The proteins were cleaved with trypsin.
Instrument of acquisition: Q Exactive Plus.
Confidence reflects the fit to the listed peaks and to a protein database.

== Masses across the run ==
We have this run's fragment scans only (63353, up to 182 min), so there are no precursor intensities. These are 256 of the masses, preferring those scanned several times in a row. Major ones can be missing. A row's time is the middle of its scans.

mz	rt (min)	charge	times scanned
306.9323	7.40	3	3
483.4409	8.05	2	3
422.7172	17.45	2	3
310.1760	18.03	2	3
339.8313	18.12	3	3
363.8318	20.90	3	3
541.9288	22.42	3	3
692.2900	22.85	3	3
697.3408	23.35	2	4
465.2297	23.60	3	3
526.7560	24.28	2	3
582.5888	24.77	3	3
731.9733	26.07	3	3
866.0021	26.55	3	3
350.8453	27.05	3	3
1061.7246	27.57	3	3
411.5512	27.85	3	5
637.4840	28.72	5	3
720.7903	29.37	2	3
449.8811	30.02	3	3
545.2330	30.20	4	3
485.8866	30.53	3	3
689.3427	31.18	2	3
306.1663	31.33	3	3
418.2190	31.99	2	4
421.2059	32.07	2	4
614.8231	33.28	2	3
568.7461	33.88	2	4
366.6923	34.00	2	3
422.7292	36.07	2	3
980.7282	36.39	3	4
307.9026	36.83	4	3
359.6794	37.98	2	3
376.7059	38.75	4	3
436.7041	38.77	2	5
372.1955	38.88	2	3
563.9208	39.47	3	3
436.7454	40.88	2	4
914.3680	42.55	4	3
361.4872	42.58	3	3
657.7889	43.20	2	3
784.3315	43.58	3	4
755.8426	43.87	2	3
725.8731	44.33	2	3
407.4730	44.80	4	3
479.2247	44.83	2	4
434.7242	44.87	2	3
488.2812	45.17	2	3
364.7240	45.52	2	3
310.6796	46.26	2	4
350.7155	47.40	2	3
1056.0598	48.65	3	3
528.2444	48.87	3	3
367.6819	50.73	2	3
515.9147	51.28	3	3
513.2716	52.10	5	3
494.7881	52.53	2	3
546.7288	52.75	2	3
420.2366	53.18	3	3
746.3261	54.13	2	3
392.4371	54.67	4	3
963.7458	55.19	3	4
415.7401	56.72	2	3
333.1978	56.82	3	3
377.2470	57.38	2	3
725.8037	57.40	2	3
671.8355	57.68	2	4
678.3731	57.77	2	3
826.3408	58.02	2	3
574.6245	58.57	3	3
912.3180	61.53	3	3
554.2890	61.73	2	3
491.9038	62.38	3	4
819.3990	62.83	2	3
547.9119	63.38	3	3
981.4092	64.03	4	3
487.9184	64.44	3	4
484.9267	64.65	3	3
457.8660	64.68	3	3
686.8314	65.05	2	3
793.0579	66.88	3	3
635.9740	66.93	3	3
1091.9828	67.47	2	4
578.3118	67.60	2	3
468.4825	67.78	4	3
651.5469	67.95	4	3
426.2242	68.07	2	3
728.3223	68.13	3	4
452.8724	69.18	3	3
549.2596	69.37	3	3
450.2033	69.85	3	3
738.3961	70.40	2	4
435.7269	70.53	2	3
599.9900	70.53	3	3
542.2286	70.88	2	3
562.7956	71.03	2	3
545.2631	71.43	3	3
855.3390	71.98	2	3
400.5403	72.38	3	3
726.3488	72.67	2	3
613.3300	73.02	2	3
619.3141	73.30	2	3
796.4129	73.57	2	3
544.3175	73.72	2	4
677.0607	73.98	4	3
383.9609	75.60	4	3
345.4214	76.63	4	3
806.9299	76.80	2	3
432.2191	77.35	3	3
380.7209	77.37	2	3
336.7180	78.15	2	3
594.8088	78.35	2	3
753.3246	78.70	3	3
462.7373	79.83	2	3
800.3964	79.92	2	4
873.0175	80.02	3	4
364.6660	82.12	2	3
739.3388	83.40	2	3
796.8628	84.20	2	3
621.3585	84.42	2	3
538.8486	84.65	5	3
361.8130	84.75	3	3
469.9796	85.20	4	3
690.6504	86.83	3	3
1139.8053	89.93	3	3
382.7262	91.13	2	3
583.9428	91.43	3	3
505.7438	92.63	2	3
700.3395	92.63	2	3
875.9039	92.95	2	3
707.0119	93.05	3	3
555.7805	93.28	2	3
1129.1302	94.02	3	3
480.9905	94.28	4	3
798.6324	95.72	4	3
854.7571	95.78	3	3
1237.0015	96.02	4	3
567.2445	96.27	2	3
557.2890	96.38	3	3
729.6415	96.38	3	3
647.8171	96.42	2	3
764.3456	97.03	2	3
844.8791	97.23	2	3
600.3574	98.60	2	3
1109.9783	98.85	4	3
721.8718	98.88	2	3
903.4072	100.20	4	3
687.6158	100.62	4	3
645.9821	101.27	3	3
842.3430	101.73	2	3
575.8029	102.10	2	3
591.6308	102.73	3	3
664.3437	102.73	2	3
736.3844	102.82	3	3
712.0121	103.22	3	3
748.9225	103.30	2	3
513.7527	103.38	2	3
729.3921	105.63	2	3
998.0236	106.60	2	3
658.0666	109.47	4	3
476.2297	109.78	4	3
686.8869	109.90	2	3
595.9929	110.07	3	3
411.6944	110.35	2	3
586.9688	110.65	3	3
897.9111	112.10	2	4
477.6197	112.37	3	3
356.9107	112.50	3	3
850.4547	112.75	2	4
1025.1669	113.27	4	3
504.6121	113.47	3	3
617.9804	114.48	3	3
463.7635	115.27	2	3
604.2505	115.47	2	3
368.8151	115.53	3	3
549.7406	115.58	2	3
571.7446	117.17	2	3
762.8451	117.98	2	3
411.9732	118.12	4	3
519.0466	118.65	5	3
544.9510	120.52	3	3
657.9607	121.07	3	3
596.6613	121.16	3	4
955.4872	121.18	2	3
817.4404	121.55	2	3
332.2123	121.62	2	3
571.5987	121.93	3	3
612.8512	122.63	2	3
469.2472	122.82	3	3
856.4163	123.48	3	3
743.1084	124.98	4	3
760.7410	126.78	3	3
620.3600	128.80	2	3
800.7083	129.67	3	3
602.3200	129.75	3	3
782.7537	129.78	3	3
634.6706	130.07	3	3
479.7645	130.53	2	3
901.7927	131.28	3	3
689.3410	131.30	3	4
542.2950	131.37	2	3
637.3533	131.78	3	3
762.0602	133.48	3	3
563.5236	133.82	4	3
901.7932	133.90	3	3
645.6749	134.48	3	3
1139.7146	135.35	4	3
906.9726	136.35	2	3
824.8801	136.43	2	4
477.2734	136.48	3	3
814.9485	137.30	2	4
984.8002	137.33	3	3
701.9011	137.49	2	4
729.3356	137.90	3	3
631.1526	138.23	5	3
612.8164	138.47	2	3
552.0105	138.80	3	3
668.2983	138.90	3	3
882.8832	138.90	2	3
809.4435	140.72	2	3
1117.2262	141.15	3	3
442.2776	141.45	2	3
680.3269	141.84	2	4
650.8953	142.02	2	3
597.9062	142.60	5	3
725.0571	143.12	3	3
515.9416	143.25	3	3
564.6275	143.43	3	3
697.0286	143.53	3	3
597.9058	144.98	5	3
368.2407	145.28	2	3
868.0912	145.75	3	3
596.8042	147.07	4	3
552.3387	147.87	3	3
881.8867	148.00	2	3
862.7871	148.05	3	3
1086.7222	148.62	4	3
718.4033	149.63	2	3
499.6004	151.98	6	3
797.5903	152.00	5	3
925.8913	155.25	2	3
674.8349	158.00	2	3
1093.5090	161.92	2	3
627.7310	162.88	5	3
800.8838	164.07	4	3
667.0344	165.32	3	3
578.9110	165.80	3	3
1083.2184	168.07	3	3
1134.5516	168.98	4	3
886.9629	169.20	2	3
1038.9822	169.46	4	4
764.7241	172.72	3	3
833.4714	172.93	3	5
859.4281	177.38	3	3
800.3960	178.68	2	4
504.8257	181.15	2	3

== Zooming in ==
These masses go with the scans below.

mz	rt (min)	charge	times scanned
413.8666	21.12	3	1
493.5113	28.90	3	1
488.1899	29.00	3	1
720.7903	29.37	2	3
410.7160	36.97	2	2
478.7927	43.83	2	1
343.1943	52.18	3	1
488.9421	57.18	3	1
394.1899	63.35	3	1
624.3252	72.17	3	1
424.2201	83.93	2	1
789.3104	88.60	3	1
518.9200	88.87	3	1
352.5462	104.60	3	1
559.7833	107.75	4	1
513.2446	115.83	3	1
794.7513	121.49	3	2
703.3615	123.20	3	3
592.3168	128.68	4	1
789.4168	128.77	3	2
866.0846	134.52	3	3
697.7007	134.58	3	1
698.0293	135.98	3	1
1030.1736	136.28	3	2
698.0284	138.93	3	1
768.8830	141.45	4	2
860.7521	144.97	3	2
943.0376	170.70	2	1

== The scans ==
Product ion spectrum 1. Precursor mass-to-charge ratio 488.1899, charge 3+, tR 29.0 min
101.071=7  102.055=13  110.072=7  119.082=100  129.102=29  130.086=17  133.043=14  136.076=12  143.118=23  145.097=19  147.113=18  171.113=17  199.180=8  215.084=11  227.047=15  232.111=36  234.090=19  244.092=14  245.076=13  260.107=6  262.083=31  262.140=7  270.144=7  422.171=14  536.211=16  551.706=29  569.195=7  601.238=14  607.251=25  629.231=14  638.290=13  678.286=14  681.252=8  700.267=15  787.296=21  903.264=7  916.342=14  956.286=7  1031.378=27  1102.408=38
Peptide call: TC[Carbamidomethyl]VADESAANC[Carbamidomethyl]DK plus a sodium ion in place of a proton (+21.982 Da), site not determined - very likely, 90%
Peaks accounted for: y1 = 147.113, y2 = 262.140, y3 = 422.171, y4 = 536.211, y5 = 607.251, y6 = 678.286, y8 = 916.342, y9 = 1031.378, y10 = 1102.408, y10 2+ = 551.706, y11 2+ = 601.238, y12 2+ = 681.252, b2 = 262.083, y1-H2O = 129.102, y1-NH3 = 130.086, a2 = 234.090, internal VA-CO = 143.118, internal VA = 171.113, internal C[Carbamidomethyl]V-CO = 232.111, internal C[Carbamidomethyl]V = 260.107, imm C(cam) = 133.043

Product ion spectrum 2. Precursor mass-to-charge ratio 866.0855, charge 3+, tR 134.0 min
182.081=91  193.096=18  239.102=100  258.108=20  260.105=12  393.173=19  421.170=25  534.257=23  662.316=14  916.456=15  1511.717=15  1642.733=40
Peptide call: AGEYIEASYM[Oxidation]NLQRPYTVAIAGY - very likely, 85%
Peaks accounted for: y1 = 182.081, y2 = 239.102, b3 = 258.108, b4 = 421.170, b5 = 534.257, a4 = 393.173

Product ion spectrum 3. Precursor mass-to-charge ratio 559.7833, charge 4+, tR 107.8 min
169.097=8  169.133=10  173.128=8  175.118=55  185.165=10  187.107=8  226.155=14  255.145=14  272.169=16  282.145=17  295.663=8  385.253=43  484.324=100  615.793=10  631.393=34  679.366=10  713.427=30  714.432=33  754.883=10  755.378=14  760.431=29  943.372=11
Peptide call: QSGVKEEHSFTVM[Oxidation]EFVLPR - very likely, 90%
Peaks accounted for: y1 = 175.118, y2 = 272.169, y3 = 385.253, y4 = 484.324, y5 = 631.393, y6 = 760.431, b11 2+ = 615.793, y2-NH3 = 255.145

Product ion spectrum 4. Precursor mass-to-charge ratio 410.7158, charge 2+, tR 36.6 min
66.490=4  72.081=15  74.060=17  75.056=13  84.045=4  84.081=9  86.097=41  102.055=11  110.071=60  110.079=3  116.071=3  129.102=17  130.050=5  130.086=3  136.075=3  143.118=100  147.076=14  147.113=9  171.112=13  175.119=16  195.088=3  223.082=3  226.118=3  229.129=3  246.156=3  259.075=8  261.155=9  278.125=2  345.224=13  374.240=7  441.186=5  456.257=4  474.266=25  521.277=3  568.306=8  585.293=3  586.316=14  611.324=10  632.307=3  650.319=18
Peptide call: GIEM[Oxidation]LNK - near certain, 99%
Peaks accounted for: y1 = 147.113, y2 = 261.155, y3 = 374.240, y4 = 521.277, y5 = 650.319, b2 = 171.112, y1-H2O = 129.102, y1-NH3 = 130.086, y5-CH4SO = 586.316, y5-H2O = 632.307, a2 = 143.118, imm E-H2O = 84.045, imm K-NH3 = 84.081, imm L/I = 86.097, imm E = 102.055

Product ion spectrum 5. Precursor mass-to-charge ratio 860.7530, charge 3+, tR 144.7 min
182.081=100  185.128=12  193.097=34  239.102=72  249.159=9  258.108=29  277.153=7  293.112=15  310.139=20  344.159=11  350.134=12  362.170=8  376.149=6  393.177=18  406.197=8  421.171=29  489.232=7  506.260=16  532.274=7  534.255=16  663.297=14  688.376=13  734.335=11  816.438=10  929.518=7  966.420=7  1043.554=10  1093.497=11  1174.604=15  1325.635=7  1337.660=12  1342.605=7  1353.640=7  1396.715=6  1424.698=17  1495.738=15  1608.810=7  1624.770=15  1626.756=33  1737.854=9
Against scan 2, this peptide measures about 16.00 Da lighter. Recurring here: scan 2's b3, b4, b5, y1 and y2.
Peptide call: AGEYIEASYMNLQRPYTVAIAGY - very likely, 90%
Peaks accounted for: y1 = 182.081, y2 = 239.102, y3 = 310.139, b3 = 258.108, b4 = 421.171, b5 = 534.255, b6 = 663.297, b7 = 734.335, b12 = 1342.605, b14 = 1626.756, b9-H2O = 966.420, a4 = 393.177, a5 = 506.260, internal AI = 185.128, internal YI-CO = 249.159, internal YI = 277.153, internal EY = 293.112, internal PYT-H2O = 344.159, internal GEY = 350.134, internal PYT = 362.170, internal EYI = 406.197, internal PYTVA = 532.274

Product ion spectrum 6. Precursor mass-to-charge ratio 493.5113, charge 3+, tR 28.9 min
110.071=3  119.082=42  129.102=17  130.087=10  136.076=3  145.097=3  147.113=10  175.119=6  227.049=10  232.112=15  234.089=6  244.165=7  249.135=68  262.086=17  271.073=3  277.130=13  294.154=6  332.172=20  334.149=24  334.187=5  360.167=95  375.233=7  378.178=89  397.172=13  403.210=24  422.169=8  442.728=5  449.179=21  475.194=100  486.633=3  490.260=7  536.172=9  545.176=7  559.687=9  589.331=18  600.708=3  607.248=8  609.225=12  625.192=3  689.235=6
Peptide call: TC[Carbamidomethyl]VADESAANC[Carbamidomethyl]DK plus a calcium ion in place of two protons (+37.947 Da), site not determined - toss-up, 40%
Peaks accounted for: y1 = 147.113, y3 = 422.169, y5 = 607.248, y10 2+ = 559.687, y11 2+ = 609.225, y12 2+ = 689.235, b2 = 262.086, y1-H2O = 129.102, y1-NH3 = 130.087, y11-NH3 2+ = 600.708, a2 = 234.089

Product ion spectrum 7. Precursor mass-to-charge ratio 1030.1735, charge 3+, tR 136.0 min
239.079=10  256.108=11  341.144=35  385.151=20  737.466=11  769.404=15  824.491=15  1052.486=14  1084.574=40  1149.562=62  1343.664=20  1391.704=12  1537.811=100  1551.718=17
Peptide call: WSEPPTC[Carbamidomethyl]LHAC[Carbamidomethyl]VIPENIMESHNIILK - toss-up, 60%
Peaks accounted for: y6 = 737.466, y7 = 824.491, y9 = 1084.574, y13 = 1537.811, y13 2+ = 769.404, y23 2+ = 1343.664, b13 = 1551.718, b2-H2O = 256.108, b3-H2O = 385.151, internal PEN = 341.144

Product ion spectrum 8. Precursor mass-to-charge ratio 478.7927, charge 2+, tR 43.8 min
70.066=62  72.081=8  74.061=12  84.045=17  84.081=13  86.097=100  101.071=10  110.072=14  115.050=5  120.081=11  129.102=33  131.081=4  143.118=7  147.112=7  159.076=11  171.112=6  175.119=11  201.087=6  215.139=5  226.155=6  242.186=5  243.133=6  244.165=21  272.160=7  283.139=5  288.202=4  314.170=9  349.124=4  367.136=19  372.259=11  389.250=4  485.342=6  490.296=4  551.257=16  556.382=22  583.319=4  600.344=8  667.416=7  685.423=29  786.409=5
Peptide call: TGIEAIKPK - near certain, 99%
Peaks accounted for: y1 = 147.112, y2 = 244.165, y3 = 372.259, y4 = 485.342, y5 = 556.382, y6 = 685.423, b2 = 159.076, b3 = 272.160, y1-H2O = 129.102, y2-H2O = 226.155, y6-H2O = 667.416, a1 = 74.061, a2 = 131.081, internal GI-CO = 143.118, internal GI = 171.112, internal EA = 201.087, internal IE-CO = 215.139, internal IK = 242.186, internal IE = 243.133, internal IEA = 314.170, imm P = 70.066, imm E-H2O = 84.045, imm K-NH3 = 84.081, imm L/I = 86.097

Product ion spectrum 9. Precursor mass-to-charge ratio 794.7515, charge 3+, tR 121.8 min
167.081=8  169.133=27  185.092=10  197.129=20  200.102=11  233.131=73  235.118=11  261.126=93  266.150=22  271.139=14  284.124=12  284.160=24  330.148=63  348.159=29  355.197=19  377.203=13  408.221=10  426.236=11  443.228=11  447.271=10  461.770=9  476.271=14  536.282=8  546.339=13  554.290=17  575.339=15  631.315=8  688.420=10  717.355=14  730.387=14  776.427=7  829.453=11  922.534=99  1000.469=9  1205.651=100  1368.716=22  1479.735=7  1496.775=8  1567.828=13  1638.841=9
Peptide call: M[Oxidation]LSLPSVAAQYPADPHLVVTEK - near certain, 99%
Peaks accounted for: y3 = 377.203, y4 = 476.271, y5 = 575.339, y6 = 688.420, y8 = 922.534, y8 2+ = 461.770, y11 = 1205.651, y12 = 1368.716, y13 = 1496.775, y15 = 1638.841, b2 = 261.126, b3 = 348.159, y13-NH3 = 1479.735, b2-CH4SO = 197.129, b3-CH4SO = 284.160, b3-H2O = 330.148, b4-H2O = 443.228, a2 = 233.131, internal PS-H2O = 167.081, internal PS = 185.092, internal AQ = 200.102, internal PH = 235.118, internal AAQ = 271.139, internal PAD = 284.124, internal PSVA = 355.197, internal PSVAA = 426.236, internal PHLV = 447.271, internal PHLVV = 546.339, internal PSVAAQ = 554.290, internal PADPHL = 631.315

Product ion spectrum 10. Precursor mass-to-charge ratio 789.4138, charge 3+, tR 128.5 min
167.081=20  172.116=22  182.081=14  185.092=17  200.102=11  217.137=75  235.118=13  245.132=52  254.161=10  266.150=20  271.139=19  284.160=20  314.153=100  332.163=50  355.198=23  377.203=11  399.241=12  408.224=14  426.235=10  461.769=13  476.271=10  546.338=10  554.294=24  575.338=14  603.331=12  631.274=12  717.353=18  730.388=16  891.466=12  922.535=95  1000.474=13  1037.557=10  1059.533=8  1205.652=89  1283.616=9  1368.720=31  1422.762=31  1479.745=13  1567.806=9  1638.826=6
Compared with scan 9, the neutral mass is about 16.01 Da lighter. Recurring here: that scan's y3, y4, y5, y8, y8 2+, y11, y12 and y15.
Peptide call: MLSLPSVAAQYPADPHLVVTEK - very likely, 90%
Peaks accounted for: y3 = 377.203, y4 = 476.271, y5 = 575.338, y8 = 922.535, y8 2+ = 461.769, y9 = 1037.557, y11 = 1205.652, y11 2+ = 603.331, y12 = 1368.720, y14 = 1567.806, y15 = 1638.826, b2 = 245.132, b3 = 332.163, y13-NH3 = 1479.745, b3-H2O = 314.153, a2 = 217.137, internal PS-H2O = 167.081, internal PS = 185.092, internal AQ = 200.102, internal PH = 235.118, internal PSV-H2O = 266.150, internal AAQ = 271.139, internal PSV = 284.160, internal PSVA = 355.198, internal PSVAA = 426.235, internal PHLVV = 546.338, internal PSVAAQ = 554.294

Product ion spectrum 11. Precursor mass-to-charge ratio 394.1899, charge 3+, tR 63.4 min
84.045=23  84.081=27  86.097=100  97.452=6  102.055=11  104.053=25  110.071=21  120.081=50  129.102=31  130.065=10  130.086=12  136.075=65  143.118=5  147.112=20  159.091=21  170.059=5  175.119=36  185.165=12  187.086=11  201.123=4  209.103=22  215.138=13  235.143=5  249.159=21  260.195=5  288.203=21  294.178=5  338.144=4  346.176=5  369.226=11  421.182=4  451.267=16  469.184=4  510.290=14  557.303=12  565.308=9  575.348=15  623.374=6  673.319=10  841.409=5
Peptide call: MAHEFNYIR - near certain, 99%
Peaks accounted for: y1 = 175.119, y2 = 288.203, y3 = 451.267, y4 = 565.308, b4 = 469.184, internal AH = 209.103, internal AHE = 338.144, imm E-H2O = 84.045, imm L/I = 86.097, imm E = 102.055, imm M = 104.053, imm H = 110.071, imm F = 120.081, imm Y = 136.075

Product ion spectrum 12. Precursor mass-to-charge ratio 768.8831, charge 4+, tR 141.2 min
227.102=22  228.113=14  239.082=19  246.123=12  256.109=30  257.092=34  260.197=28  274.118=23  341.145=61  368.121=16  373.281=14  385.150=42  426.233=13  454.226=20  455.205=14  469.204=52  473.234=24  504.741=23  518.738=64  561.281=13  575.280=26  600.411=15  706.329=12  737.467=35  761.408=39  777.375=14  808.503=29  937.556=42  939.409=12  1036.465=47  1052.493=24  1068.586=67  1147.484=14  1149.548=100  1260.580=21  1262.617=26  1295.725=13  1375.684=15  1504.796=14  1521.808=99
Peptide call: WSEPPTC[Carbamidomethyl]LHAC[Carbamidomethyl]VIPENIMEAHNIILK - very likely, 90%
Peaks accounted for: y2 = 260.197, y3 = 373.281, y5 = 600.411, y6 = 737.467, y7 = 808.503, y9 = 1068.586, y11 = 1295.725, y13 = 1521.808, y13 2+ = 761.408, b2 = 274.118, b2-H2O = 256.109, b3-H2O = 385.150, a2 = 246.123, internal EP = 227.102, internal PEN = 341.145, internal IPEN = 454.226, internal PPTC[Carbamidomethyl]LH = 706.329

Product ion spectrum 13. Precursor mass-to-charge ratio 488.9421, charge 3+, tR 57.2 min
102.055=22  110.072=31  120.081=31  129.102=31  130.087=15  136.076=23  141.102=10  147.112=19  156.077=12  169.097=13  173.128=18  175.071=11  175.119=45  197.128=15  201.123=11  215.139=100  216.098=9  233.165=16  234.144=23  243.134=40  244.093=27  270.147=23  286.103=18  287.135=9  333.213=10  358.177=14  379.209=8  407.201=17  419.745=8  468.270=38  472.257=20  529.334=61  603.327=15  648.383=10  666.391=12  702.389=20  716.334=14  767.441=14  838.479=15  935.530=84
Peptide call: LESSLPATHPVVSK - near certain, 99%
Peaks accounted for: y1 = 147.112, y2 = 234.144, y3 = 333.213, y5 = 529.334, y6 = 666.391, y7 = 767.441, y8 = 838.479, y8 2+ = 419.745, y9 = 935.530, y9 2+ = 468.270, b2 = 243.134, y1-H2O = 129.102, y1-NH3 = 130.087, y6-H2O = 648.383, y12-NH3 2+ = 603.327, a2 = 215.139, internal PA-CO = 141.102, internal PA = 169.097, internal SL-CO = 173.128, internal SS = 175.071, internal PV = 197.128, internal SL = 201.123, internal PAT = 270.147, internal PATH = 407.201, imm E = 102.055, imm H = 110.072

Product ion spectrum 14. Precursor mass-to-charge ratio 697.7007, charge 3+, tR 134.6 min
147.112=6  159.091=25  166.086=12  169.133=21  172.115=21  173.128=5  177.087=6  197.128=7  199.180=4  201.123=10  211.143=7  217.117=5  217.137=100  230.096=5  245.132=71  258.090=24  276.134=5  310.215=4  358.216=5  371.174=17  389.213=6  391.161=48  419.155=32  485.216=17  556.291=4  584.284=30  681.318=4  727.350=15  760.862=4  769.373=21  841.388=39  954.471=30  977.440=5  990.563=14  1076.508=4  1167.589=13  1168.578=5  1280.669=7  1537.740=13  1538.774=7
Peptide call: MILPVPC[Carbamidomethyl]LNVINGGSHAGNK - near certain, 99%
Peaks accounted for: y1 = 147.112, y4 = 389.213, y8 = 727.350, y9 = 841.388, y10 = 954.471, y12 = 1167.589, y13 = 1280.669, y15 = 1537.740, y15 2+ = 769.373, b2 = 245.132, b3 = 358.216, y15-NH3 2+ = 760.862, a2 = 217.137, internal PV-CO = 169.133, internal PV = 197.128, internal LP = 211.143, internal PC[Carbamidomethyl]-CO = 230.096, internal PC[Carbamidomethyl] = 258.090, internal PC[Carbamidomethyl]L = 371.174, internal PC[Carbamidomethyl]LN = 485.216, internal PC[Carbamidomethyl]LNV = 584.284

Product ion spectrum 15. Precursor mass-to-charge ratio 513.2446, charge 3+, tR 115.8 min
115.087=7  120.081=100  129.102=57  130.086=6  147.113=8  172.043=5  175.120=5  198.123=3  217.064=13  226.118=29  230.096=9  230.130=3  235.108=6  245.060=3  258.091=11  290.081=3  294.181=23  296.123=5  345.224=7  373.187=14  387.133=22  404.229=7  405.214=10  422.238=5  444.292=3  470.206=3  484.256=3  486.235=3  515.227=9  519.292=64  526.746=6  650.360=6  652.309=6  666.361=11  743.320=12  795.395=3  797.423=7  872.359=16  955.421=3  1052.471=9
Peptide call: C[Pyro-carbamidomethyl]TLKPC[Carbamidomethyl]EFPQFK - likely, 75%
Peaks accounted for: y1 = 147.113, y2 = 294.181, y3 = 422.238, y4 = 519.292, y5 = 666.361, y6 = 795.395, y7 = 955.421, y8 = 1052.471, y8 2+ = 526.746, b2 = 245.060, b4 = 486.235, b6 = 743.320, b7 = 872.359, y1-H2O = 129.102, y1-NH3 = 130.086, y3-H2O = 404.229, y3-NH3 = 405.214, b4-NH3 2+ = 235.108, a2 = 217.064, internal PQ-CO = 198.123, internal PQ = 226.118, internal PC[Carbamidomethyl]-CO = 230.096, internal PC[Carbamidomethyl] = 258.091, internal C[Carbamidomethyl]E = 290.081, internal FPQ = 373.187, internal PC[Carbamidomethyl]E = 387.133, internal KPC[Carbamidomethyl]E = 515.227, imm F = 120.081

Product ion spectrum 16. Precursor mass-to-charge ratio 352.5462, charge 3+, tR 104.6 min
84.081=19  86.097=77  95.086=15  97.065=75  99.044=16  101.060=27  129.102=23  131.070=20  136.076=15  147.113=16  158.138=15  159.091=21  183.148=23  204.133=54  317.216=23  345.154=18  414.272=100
Peptide call: WASVVVPLGK - near certain, 99%
Peaks accounted for: y1 = 147.113, y2 = 204.133, y3 = 317.216, y4 = 414.272, b3 = 345.154, y1-H2O = 129.102, imm K-NH3 = 84.081, imm L/I = 86.097, imm W = 159.091

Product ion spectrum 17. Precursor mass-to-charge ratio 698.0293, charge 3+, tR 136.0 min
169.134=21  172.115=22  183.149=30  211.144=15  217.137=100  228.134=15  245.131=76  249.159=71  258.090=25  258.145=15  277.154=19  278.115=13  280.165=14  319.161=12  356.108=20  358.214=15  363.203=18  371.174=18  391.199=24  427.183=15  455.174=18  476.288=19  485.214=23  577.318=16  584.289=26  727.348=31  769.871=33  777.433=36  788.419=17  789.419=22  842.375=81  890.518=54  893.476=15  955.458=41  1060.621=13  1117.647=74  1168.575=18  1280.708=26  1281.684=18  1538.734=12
Against scan 14, the neutral mass is about 0.99 Da heavier. Recurring here: that scan's b2, b3 and y8. Moved by the same mass, divided by the ion's charge: that scan's y9 to 842.375, y10 to 955.458, y12 to 1168.575, y15 to 1538.734, y15 2+ to 769.871.
Peptide call: MILPVPC[Carbamidomethyl]LNVIN[Deamidated]GGSHAGNK - likely, 80%; MILPVPC[Carbamidomethyl]LNVINGGSHAGN[Deamidated]K - long shot, 5%
The fragments leave the site open.
Fragments explained for the leading candidate: y8 = 727.348, y9 = 842.375, y10 = 955.458, y12 = 1168.575, y15 = 1538.734, y15 2+ = 769.871, b2 = 245.131, b3 = 358.214, a2 = 217.137, internal PC[Carbamidomethyl]L = 371.174, internal PC[Carbamidomethyl]LN = 485.214, internal PC[Carbamidomethyl]LNV = 584.289

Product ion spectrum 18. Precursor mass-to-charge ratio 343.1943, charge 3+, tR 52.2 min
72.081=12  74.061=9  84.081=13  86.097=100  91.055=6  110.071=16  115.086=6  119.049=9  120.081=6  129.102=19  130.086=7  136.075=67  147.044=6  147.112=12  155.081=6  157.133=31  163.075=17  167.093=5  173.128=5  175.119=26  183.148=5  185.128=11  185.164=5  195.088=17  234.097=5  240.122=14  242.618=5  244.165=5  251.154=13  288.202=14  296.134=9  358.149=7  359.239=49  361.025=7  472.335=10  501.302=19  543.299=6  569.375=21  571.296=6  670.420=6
Peptide call: YGHTPLAIR - near certain, 99%
Peaks accounted for: y1 = 175.119, y2 = 288.202, y3 = 359.239, y5 = 569.375, y6 = 670.420, b3 = 358.149, internal LA-CO = 157.133, internal GH-CO = 167.093, internal LA = 185.128, internal GH = 195.088, internal GHT = 296.134, imm T = 74.061, imm L/I = 86.097, imm H = 110.071, imm Y = 136.075

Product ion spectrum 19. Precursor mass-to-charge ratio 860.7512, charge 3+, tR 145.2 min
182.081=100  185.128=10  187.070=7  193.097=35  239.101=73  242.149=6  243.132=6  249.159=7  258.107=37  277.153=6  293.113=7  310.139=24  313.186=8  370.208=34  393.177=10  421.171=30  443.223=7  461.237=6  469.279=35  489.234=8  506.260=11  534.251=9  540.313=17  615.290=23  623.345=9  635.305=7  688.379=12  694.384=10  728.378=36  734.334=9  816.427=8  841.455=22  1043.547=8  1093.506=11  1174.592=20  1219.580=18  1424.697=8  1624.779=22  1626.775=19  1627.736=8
The same precursor as scan 5. The peaks in common include scan 5's b3, b4, b5, b7, b14, y1, y2 and y3.
Peptide call: AGEYIEASYMNLQRPYTVAIAGY - very likely, 90%
Peaks accounted for: y1 = 182.081, y2 = 239.101, y3 = 310.139, y7 = 694.384, b3 = 258.107, b4 = 421.171, b5 = 534.251, b7 = 734.334, b14 = 1626.775, a4 = 393.177, a5 = 506.260, internal AI = 185.128, internal GE = 187.070, internal LQ = 242.149, internal IE = 243.132, internal YI-CO = 249.159, internal YI = 277.153, internal EY = 293.113, internal AIAG = 313.186, internal PYTV = 461.237

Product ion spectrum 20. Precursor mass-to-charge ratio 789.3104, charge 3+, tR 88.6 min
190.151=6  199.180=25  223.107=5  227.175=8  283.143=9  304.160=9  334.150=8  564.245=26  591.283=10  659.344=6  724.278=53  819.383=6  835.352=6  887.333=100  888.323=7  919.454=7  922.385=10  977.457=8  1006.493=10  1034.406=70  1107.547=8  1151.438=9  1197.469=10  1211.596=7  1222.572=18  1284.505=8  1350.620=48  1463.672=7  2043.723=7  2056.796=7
Peptide call: no peptide assigned

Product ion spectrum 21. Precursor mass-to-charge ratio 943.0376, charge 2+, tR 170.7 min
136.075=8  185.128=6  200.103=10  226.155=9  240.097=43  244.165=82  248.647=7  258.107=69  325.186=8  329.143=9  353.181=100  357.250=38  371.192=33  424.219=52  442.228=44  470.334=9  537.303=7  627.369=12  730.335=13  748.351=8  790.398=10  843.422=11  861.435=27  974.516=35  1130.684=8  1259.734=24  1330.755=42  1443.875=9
Peptide call: EQLAIAEFAESLLIIPK - near certain, 99%
Peaks accounted for: y2 = 244.165, y3 = 357.250, y4 = 470.334, y10 = 1130.684, y11 = 1259.734, y12 = 1330.755, b2 = 258.107, b3 = 371.192, b4 = 442.228, y2-H2O = 226.155, b2-H2O = 240.097, b3-H2O = 353.181, b4-H2O = 424.219, b5-H2O = 537.303, internal LA = 185.128

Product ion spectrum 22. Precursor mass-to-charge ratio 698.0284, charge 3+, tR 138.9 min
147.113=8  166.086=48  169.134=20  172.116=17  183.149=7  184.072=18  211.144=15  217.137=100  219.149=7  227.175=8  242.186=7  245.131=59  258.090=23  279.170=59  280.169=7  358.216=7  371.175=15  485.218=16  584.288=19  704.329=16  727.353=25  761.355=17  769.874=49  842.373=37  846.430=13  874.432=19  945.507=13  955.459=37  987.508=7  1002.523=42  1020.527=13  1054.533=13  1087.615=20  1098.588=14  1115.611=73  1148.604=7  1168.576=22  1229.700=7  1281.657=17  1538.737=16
Compared with scan 14, this peptide measures about 0.98 Da heavier. Shared peaks include scan 14's b2, b3, y1 and y8. Moved by the same mass: scan 14's y9 to 842.373, y10 to 955.459, y12 to 1168.576, y13 to 1281.657, y15 to 1538.737.
Peptide call: MILPVPC[Carbamidomethyl]LNVIN[Deamidated]GGSHAGNK - near certain, 98%
Peaks accounted for: y1 = 147.113, y8 = 727.353, y9 = 842.373, y10 = 955.459, y11 = 1054.533, y12 = 1168.576, y13 = 1281.657, y15 = 1538.737, y15 2+ = 769.874, b2 = 245.131, b3 = 358.216, y15-NH3 2+ = 761.355, b9-H2O = 1020.527, a2 = 217.137, internal LP-CO = 183.149, internal LP = 211.144, internal IL = 227.175, internal PC[Carbamidomethyl] = 258.090, internal PC[Carbamidomethyl]L = 371.175, internal PC[Carbamidomethyl]LN = 485.218, internal PC[Carbamidomethyl]LNV = 584.288

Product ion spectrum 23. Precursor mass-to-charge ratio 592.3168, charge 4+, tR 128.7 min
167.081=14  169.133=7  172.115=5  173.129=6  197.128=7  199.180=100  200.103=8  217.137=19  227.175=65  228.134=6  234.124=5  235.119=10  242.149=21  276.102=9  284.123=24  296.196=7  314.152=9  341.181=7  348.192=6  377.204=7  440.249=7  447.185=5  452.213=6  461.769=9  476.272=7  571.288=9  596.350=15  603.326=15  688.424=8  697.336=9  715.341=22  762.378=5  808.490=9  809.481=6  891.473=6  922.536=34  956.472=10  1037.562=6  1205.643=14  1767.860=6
The same neutral mass as scan 10, at another charge and at about the same time. Recurring here: that scan's y3, y4, y8, y8 2+, y9, y11 and y11 2+.
Peptide call: MLSLPSVAAQYPADPHLVVTEK - very likely, 90%
Peaks accounted for: y3 = 377.204, y4 = 476.272, y6 = 688.424, y8 = 922.536, y8 2+ = 461.769, y9 = 1037.562, y11 = 1205.643, y11 2+ = 603.326, b3-H2O = 314.152, a2 = 217.137, internal VAA = 242.149, internal PAD = 284.123, internal YPAD = 447.185

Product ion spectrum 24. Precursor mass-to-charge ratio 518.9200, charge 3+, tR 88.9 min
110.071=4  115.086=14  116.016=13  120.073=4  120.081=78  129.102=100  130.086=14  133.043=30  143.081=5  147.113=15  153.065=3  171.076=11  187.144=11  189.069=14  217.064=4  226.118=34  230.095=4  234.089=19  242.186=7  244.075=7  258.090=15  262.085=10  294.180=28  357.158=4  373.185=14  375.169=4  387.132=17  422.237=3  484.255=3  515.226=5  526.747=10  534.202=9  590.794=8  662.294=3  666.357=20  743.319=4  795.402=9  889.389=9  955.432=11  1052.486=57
Peptide call: C[Carbamidomethyl]TLKPC[Carbamidomethyl]EFPQFK - near certain, 99%
Peaks accounted for: y1 = 147.113, y2 = 294.180, y3 = 422.237, y5 = 666.357, y6 = 795.402, y7 = 955.432, y8 = 1052.486, y8 2+ = 526.747, y9 2+ = 590.794, b2 = 262.085, b3 = 375.169, b7 = 889.389, y1-H2O = 129.102, y1-NH3 = 130.086, b2-H2O = 244.075, b3-H2O = 357.158, b6-NH3 = 743.319, a1 = 133.043, a2 = 234.089, internal PQ = 226.118, internal PC[Carbamidomethyl]-CO = 230.095, internal LK = 242.186, internal PC[Carbamidomethyl] = 258.090, internal FPQ = 373.185, internal PC[Carbamidomethyl]E = 387.132, internal KPC[Carbamidomethyl]E = 515.226, internal PC[Carbamidomethyl]EF = 534.202, imm F = 120.081

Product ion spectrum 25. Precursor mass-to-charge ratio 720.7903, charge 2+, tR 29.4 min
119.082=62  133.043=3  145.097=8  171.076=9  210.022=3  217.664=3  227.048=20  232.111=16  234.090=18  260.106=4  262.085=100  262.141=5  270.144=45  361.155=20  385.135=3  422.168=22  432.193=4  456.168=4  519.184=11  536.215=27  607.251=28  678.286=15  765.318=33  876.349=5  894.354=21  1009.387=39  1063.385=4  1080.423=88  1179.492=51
Against scan 1, this peptide measures about 21.98 Da lighter. Recurring here: that scan's b2, y2, y3, y4, y5 and y6. Shifted by that mass: that scan's y8 to 894.354, y9 to 1009.387, y10 to 1080.423.
Peptide call: TC[Carbamidomethyl]VADESAANC[Carbamidomethyl]DK - near certain, 99%
Peaks accounted for: y2 = 262.141, y3 = 422.168, y4 = 536.215, y5 = 607.251, y6 = 678.286, y7 = 765.318, y8 = 894.354, y9 = 1009.387, y10 = 1080.423, y11 = 1179.492, b2 = 262.085, b3 = 361.155, b4 = 432.193, y4-NH3 = 519.184, y8-H2O = 876.349, y10-NH3 = 1063.385, a2 = 234.090, internal C[Carbamidomethyl]V-CO = 232.111, internal C[Carbamidomethyl]V = 260.106, imm C(cam) = 133.043

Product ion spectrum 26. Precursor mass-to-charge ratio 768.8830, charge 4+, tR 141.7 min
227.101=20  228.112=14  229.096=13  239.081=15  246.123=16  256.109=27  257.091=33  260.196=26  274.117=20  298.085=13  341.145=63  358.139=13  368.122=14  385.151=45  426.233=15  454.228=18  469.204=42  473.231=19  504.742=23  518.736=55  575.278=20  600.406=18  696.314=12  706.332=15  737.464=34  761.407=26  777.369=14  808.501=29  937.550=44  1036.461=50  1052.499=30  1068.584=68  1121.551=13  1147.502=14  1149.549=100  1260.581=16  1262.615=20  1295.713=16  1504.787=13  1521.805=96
Same precursor as scan 12. Recurring here: that scan's y2, y5, y6, y7, y9, y11, y13 and y13 2+.
Peptide call: WSEPPTC[Carbamidomethyl]LHAC[Carbamidomethyl]VIPENIMEAHNIILK - very likely, 90%
Peaks accounted for: y2 = 260.196, y5 = 600.406, y6 = 737.464, y7 = 808.501, y8 = 937.550, y9 = 1068.584, y11 = 1295.713, y13 = 1521.805, y13 2+ = 761.407, b2 = 274.117, y13-NH3 = 1504.787, b2-H2O = 256.109, b3-H2O = 385.151, a2 = 246.123, internal EP = 227.101, internal PEN = 341.145, internal IPEN = 454.228, internal PPTC[Carbamidomethyl]LH = 706.332

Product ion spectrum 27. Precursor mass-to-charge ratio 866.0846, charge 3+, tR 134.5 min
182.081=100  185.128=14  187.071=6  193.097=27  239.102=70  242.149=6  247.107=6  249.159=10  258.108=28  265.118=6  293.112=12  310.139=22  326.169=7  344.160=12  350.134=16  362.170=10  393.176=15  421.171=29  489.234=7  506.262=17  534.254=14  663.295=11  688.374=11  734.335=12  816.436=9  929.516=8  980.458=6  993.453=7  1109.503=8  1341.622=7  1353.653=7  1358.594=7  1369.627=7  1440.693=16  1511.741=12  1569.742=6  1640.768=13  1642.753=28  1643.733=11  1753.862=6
Same precursor as scan 2. Shared peaks include that scan's b3, b4, b5, y1 and y2.
Peptide call: AGEYIEASYM[Oxidation]NLQRPYTVAIAGY - very likely, 90%
Peaks accounted for: y1 = 182.081, y2 = 239.102, y3 = 310.139, b3 = 258.108, b4 = 421.171, b5 = 534.254, b6 = 663.295, b7 = 734.335, b12 = 1358.594, b14 = 1642.753, b17-H2O 2+ = 993.453, a4 = 393.176, a5 = 506.262, internal AI = 185.128, internal GE = 187.071, internal LQ = 242.149, internal YT-H2O = 247.107, internal YT = 265.118, internal EY = 293.112, internal PYT-H2O = 344.160, internal GEY = 350.134, internal PYT = 362.170

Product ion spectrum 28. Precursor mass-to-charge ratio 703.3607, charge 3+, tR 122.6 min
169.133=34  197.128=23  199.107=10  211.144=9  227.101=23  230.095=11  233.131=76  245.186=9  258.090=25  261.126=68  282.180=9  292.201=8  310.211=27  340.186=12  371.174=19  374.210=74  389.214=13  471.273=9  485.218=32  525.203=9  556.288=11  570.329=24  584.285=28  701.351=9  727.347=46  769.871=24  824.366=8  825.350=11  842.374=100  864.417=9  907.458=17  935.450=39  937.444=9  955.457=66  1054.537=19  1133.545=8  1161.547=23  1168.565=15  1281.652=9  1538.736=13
Compared with scan 22, this peptide measures about 16.00 Da heavier. The peaks in common include that scan's y8, y9, y10, y12, y13, y15 and y15 2+. Moved by the same mass: that scan's b2 to 261.126, b3 to 374.210.
Peptide call: M[Oxidation]ILPVPC[Carbamidomethyl]LNVIN[Deamidated]GGSHAGNK - near certain, 99%
Peaks accounted for: y4 = 389.214, y8 = 727.347, y9 = 842.374, y10 = 955.457, y12 = 1168.565, y13 = 1281.652, y15 = 1538.736, y15 2+ = 769.871, b2 = 261.126, b3 = 374.210, b5 = 570.329, b9 = 1054.537, y9-H2O = 824.366, y9-NH3 = 825.350, y10-H2O = 937.444, b2-CH4SO = 197.128, b3-CH4SO = 310.211, a2 = 233.131, internal LP = 211.144, internal PC[Carbamidomethyl]-CO = 230.095, internal PC[Carbamidomethyl] = 258.090, internal PC[Carbamidomethyl]L = 371.174, internal PC[Carbamidomethyl]LN = 485.218, internal PC[Carbamidomethyl]LNV = 584.285

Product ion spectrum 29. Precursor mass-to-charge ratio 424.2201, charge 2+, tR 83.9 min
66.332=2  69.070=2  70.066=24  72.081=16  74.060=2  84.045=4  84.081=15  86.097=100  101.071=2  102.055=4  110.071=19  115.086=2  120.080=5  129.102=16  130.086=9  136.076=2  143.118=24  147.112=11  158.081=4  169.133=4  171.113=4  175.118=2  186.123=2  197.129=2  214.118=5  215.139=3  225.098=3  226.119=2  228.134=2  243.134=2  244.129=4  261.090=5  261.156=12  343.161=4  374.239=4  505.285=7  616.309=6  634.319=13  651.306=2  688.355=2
Against scan 4, the neutral mass is about 27.01 Da heavier. Recurring here: that scan's y1, y2 and y3.
Peptide call: [Carbamyl]-GIEMLNK - very likely, 85%
Peaks accounted for: y1 = 147.112, y2 = 261.156, y3 = 374.239, y4 = 505.285, y5 = 634.319, b2 = 214.118, b3 = 343.161, y1-H2O = 129.102, y1-NH3 = 130.086, y2-NH3 = 244.129, y5-H2O = 616.309, a2 = 186.123, internal IE-CO = 215.139, internal LN = 228.134, internal IE = 243.134, internal EM = 261.090, imm E-H2O = 84.045, imm K-NH3 = 84.081, imm L/I = 86.097, imm E = 102.055

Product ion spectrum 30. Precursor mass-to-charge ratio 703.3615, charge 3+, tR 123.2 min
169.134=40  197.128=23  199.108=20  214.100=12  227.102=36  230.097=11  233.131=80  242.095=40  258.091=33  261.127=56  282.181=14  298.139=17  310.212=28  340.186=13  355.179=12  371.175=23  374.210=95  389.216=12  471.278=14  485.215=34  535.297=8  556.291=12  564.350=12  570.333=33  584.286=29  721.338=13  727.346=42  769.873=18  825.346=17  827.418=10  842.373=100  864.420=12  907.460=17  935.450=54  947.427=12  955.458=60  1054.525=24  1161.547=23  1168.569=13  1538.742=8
Same precursor as scan 28. Recurring here: scan 28's b5, y4, y8, y9, y10, y12, y15 and y15 2+.
Peptide call: M[Oxidation]ILPVPC[Carbamidomethyl]LNVIN[Deamidated]GGSHAGNK - near certain, 99%
Peaks accounted for: y4 = 389.216, y8 = 727.346, y9 = 842.373, y10 = 955.458, y12 = 1168.569, y14 2+ = 721.338, y15 = 1538.742, y15 2+ = 769.873, b2 = 261.127, b3 = 374.210, b5 = 570.333, b7 = 827.418, y9-NH3 = 825.346, b2-CH4SO = 197.128, b3-CH4SO = 310.212, a2 = 233.131, internal PC[Carbamidomethyl]-CO = 230.097, internal PC[Carbamidomethyl] = 258.091, internal PC[Carbamidomethyl]L = 371.175, internal PC[Carbamidomethyl]LN = 485.215, internal PC[Carbamidomethyl]LNV = 584.286

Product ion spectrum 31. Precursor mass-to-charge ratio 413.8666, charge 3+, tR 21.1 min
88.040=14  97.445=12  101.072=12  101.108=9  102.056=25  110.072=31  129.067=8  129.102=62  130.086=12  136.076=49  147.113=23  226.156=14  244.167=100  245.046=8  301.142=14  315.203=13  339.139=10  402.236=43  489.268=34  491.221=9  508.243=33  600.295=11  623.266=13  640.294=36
Peptide call: KYTDDQSSAPK - near certain, 99%
Peaks accounted for: y1 = 147.113, y2 = 244.167, y3 = 315.203, y4 = 402.236, y5 = 489.268, b4 = 508.243, b5 = 623.266, y1-H2O = 129.102, y1-NH3 = 130.086, y2-H2O = 226.156, y6-NH3 = 600.295, b4-NH3 = 491.221, a1 = 101.108, imm D = 88.040, imm Q = 101.072, imm Y = 136.076

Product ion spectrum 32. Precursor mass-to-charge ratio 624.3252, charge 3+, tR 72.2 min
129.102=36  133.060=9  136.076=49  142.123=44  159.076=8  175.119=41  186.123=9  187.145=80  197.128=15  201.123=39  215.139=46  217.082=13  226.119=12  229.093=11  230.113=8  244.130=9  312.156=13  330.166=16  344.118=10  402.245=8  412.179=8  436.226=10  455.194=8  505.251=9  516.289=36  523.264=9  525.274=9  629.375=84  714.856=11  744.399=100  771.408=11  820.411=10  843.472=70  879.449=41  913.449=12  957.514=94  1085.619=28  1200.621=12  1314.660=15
Peptide call: ITDINNDKNVDLNNIR - near certain, 99%
Peaks accounted for: y1 = 175.119, y3 = 402.245, y4 = 516.289, y5 = 629.375, y6 = 744.399, y7 = 843.472, y8 = 957.514, y9 = 1085.619, y10 = 1200.621, y11 = 1314.660, y12 2+ = 714.856, y13 2+ = 771.408, y15 2+ = 879.449, b2 = 215.139, b3 = 330.166, y14-NH3 2+ = 820.411, b2-H2O = 197.128, b3-H2O = 312.156, a2 = 187.145, internal TD = 217.082, internal NN = 229.093, internal DK = 244.130, internal NND = 344.118

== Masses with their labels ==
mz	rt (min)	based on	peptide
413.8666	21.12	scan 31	KYTDDQSSAPK
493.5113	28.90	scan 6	TC[Carbamidomethyl]VADESAANC[Carbamidomethyl]DK plus a calcium ion in place of two protons (+37.947 Da), site not determined (only a guess)
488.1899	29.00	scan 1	TC[Carbamidomethyl]VADESAANC[Carbamidomethyl]DK + a sodium ion in place of a proton (+21.982 Da) (site open)
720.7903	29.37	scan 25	TC[Carbamidomethyl]VADESAANC[Carbamidomethyl]DK
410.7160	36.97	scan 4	GIEM[Oxidation]LNK
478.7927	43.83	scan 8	TGIEAIKPK
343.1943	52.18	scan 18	YGHTPLAIR
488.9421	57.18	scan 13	LESSLPATHPVVSK
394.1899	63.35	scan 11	MAHEFNYIR
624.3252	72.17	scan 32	ITDINNDKNVDLNNIR
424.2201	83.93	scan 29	[Carbamyl]-GIEMLNK
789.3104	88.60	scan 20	unlabelled
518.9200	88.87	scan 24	C[Carbamidomethyl]TLKPC[Carbamidomethyl]EFPQFK
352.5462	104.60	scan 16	WASVVVPLGK
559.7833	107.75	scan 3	QSGVKEEHSFTVM[Oxidation]EFVLPR
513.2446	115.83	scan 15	C[Pyro-carbamidomethyl]TLKPC[Carbamidomethyl]EFPQFK (uncertain)
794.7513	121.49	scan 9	M[Oxidation]LSLPSVAAQYPADPHLVVTEK
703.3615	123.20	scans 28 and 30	M[Oxidation]ILPVPC[Carbamidomethyl]LNVIN[Deamidated]GGSHAGNK
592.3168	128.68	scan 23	MLSLPSVAAQYPADPHLVVTEK
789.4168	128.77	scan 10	MLSLPSVAAQYPADPHLVVTEK
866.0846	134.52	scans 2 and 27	AGEYIEASYM[Oxidation]NLQRPYTVAIAGY
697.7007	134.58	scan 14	MILPVPC[Carbamidomethyl]LNVINGGSHAGNK
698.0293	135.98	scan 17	MILPVPC[Carbamidomethyl]LNVIN[Deamidated]GGSHAGNK (site uncertain)
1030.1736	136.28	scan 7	WSEPPTC[Carbamidomethyl]LHAC[Carbamidomethyl]VIPENIMESHNIILK (uncertain)
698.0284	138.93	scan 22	MILPVPC[Carbamidomethyl]LNVIN[Deamidated]GGSHAGNK
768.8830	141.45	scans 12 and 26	WSEPPTC[Carbamidomethyl]LHAC[Carbamidomethyl]VIPENIMEAHNIILK
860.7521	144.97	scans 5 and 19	AGEYIEASYMNLQRPYTVAIAGY
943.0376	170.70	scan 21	EQLAIAEFAESLLIIPK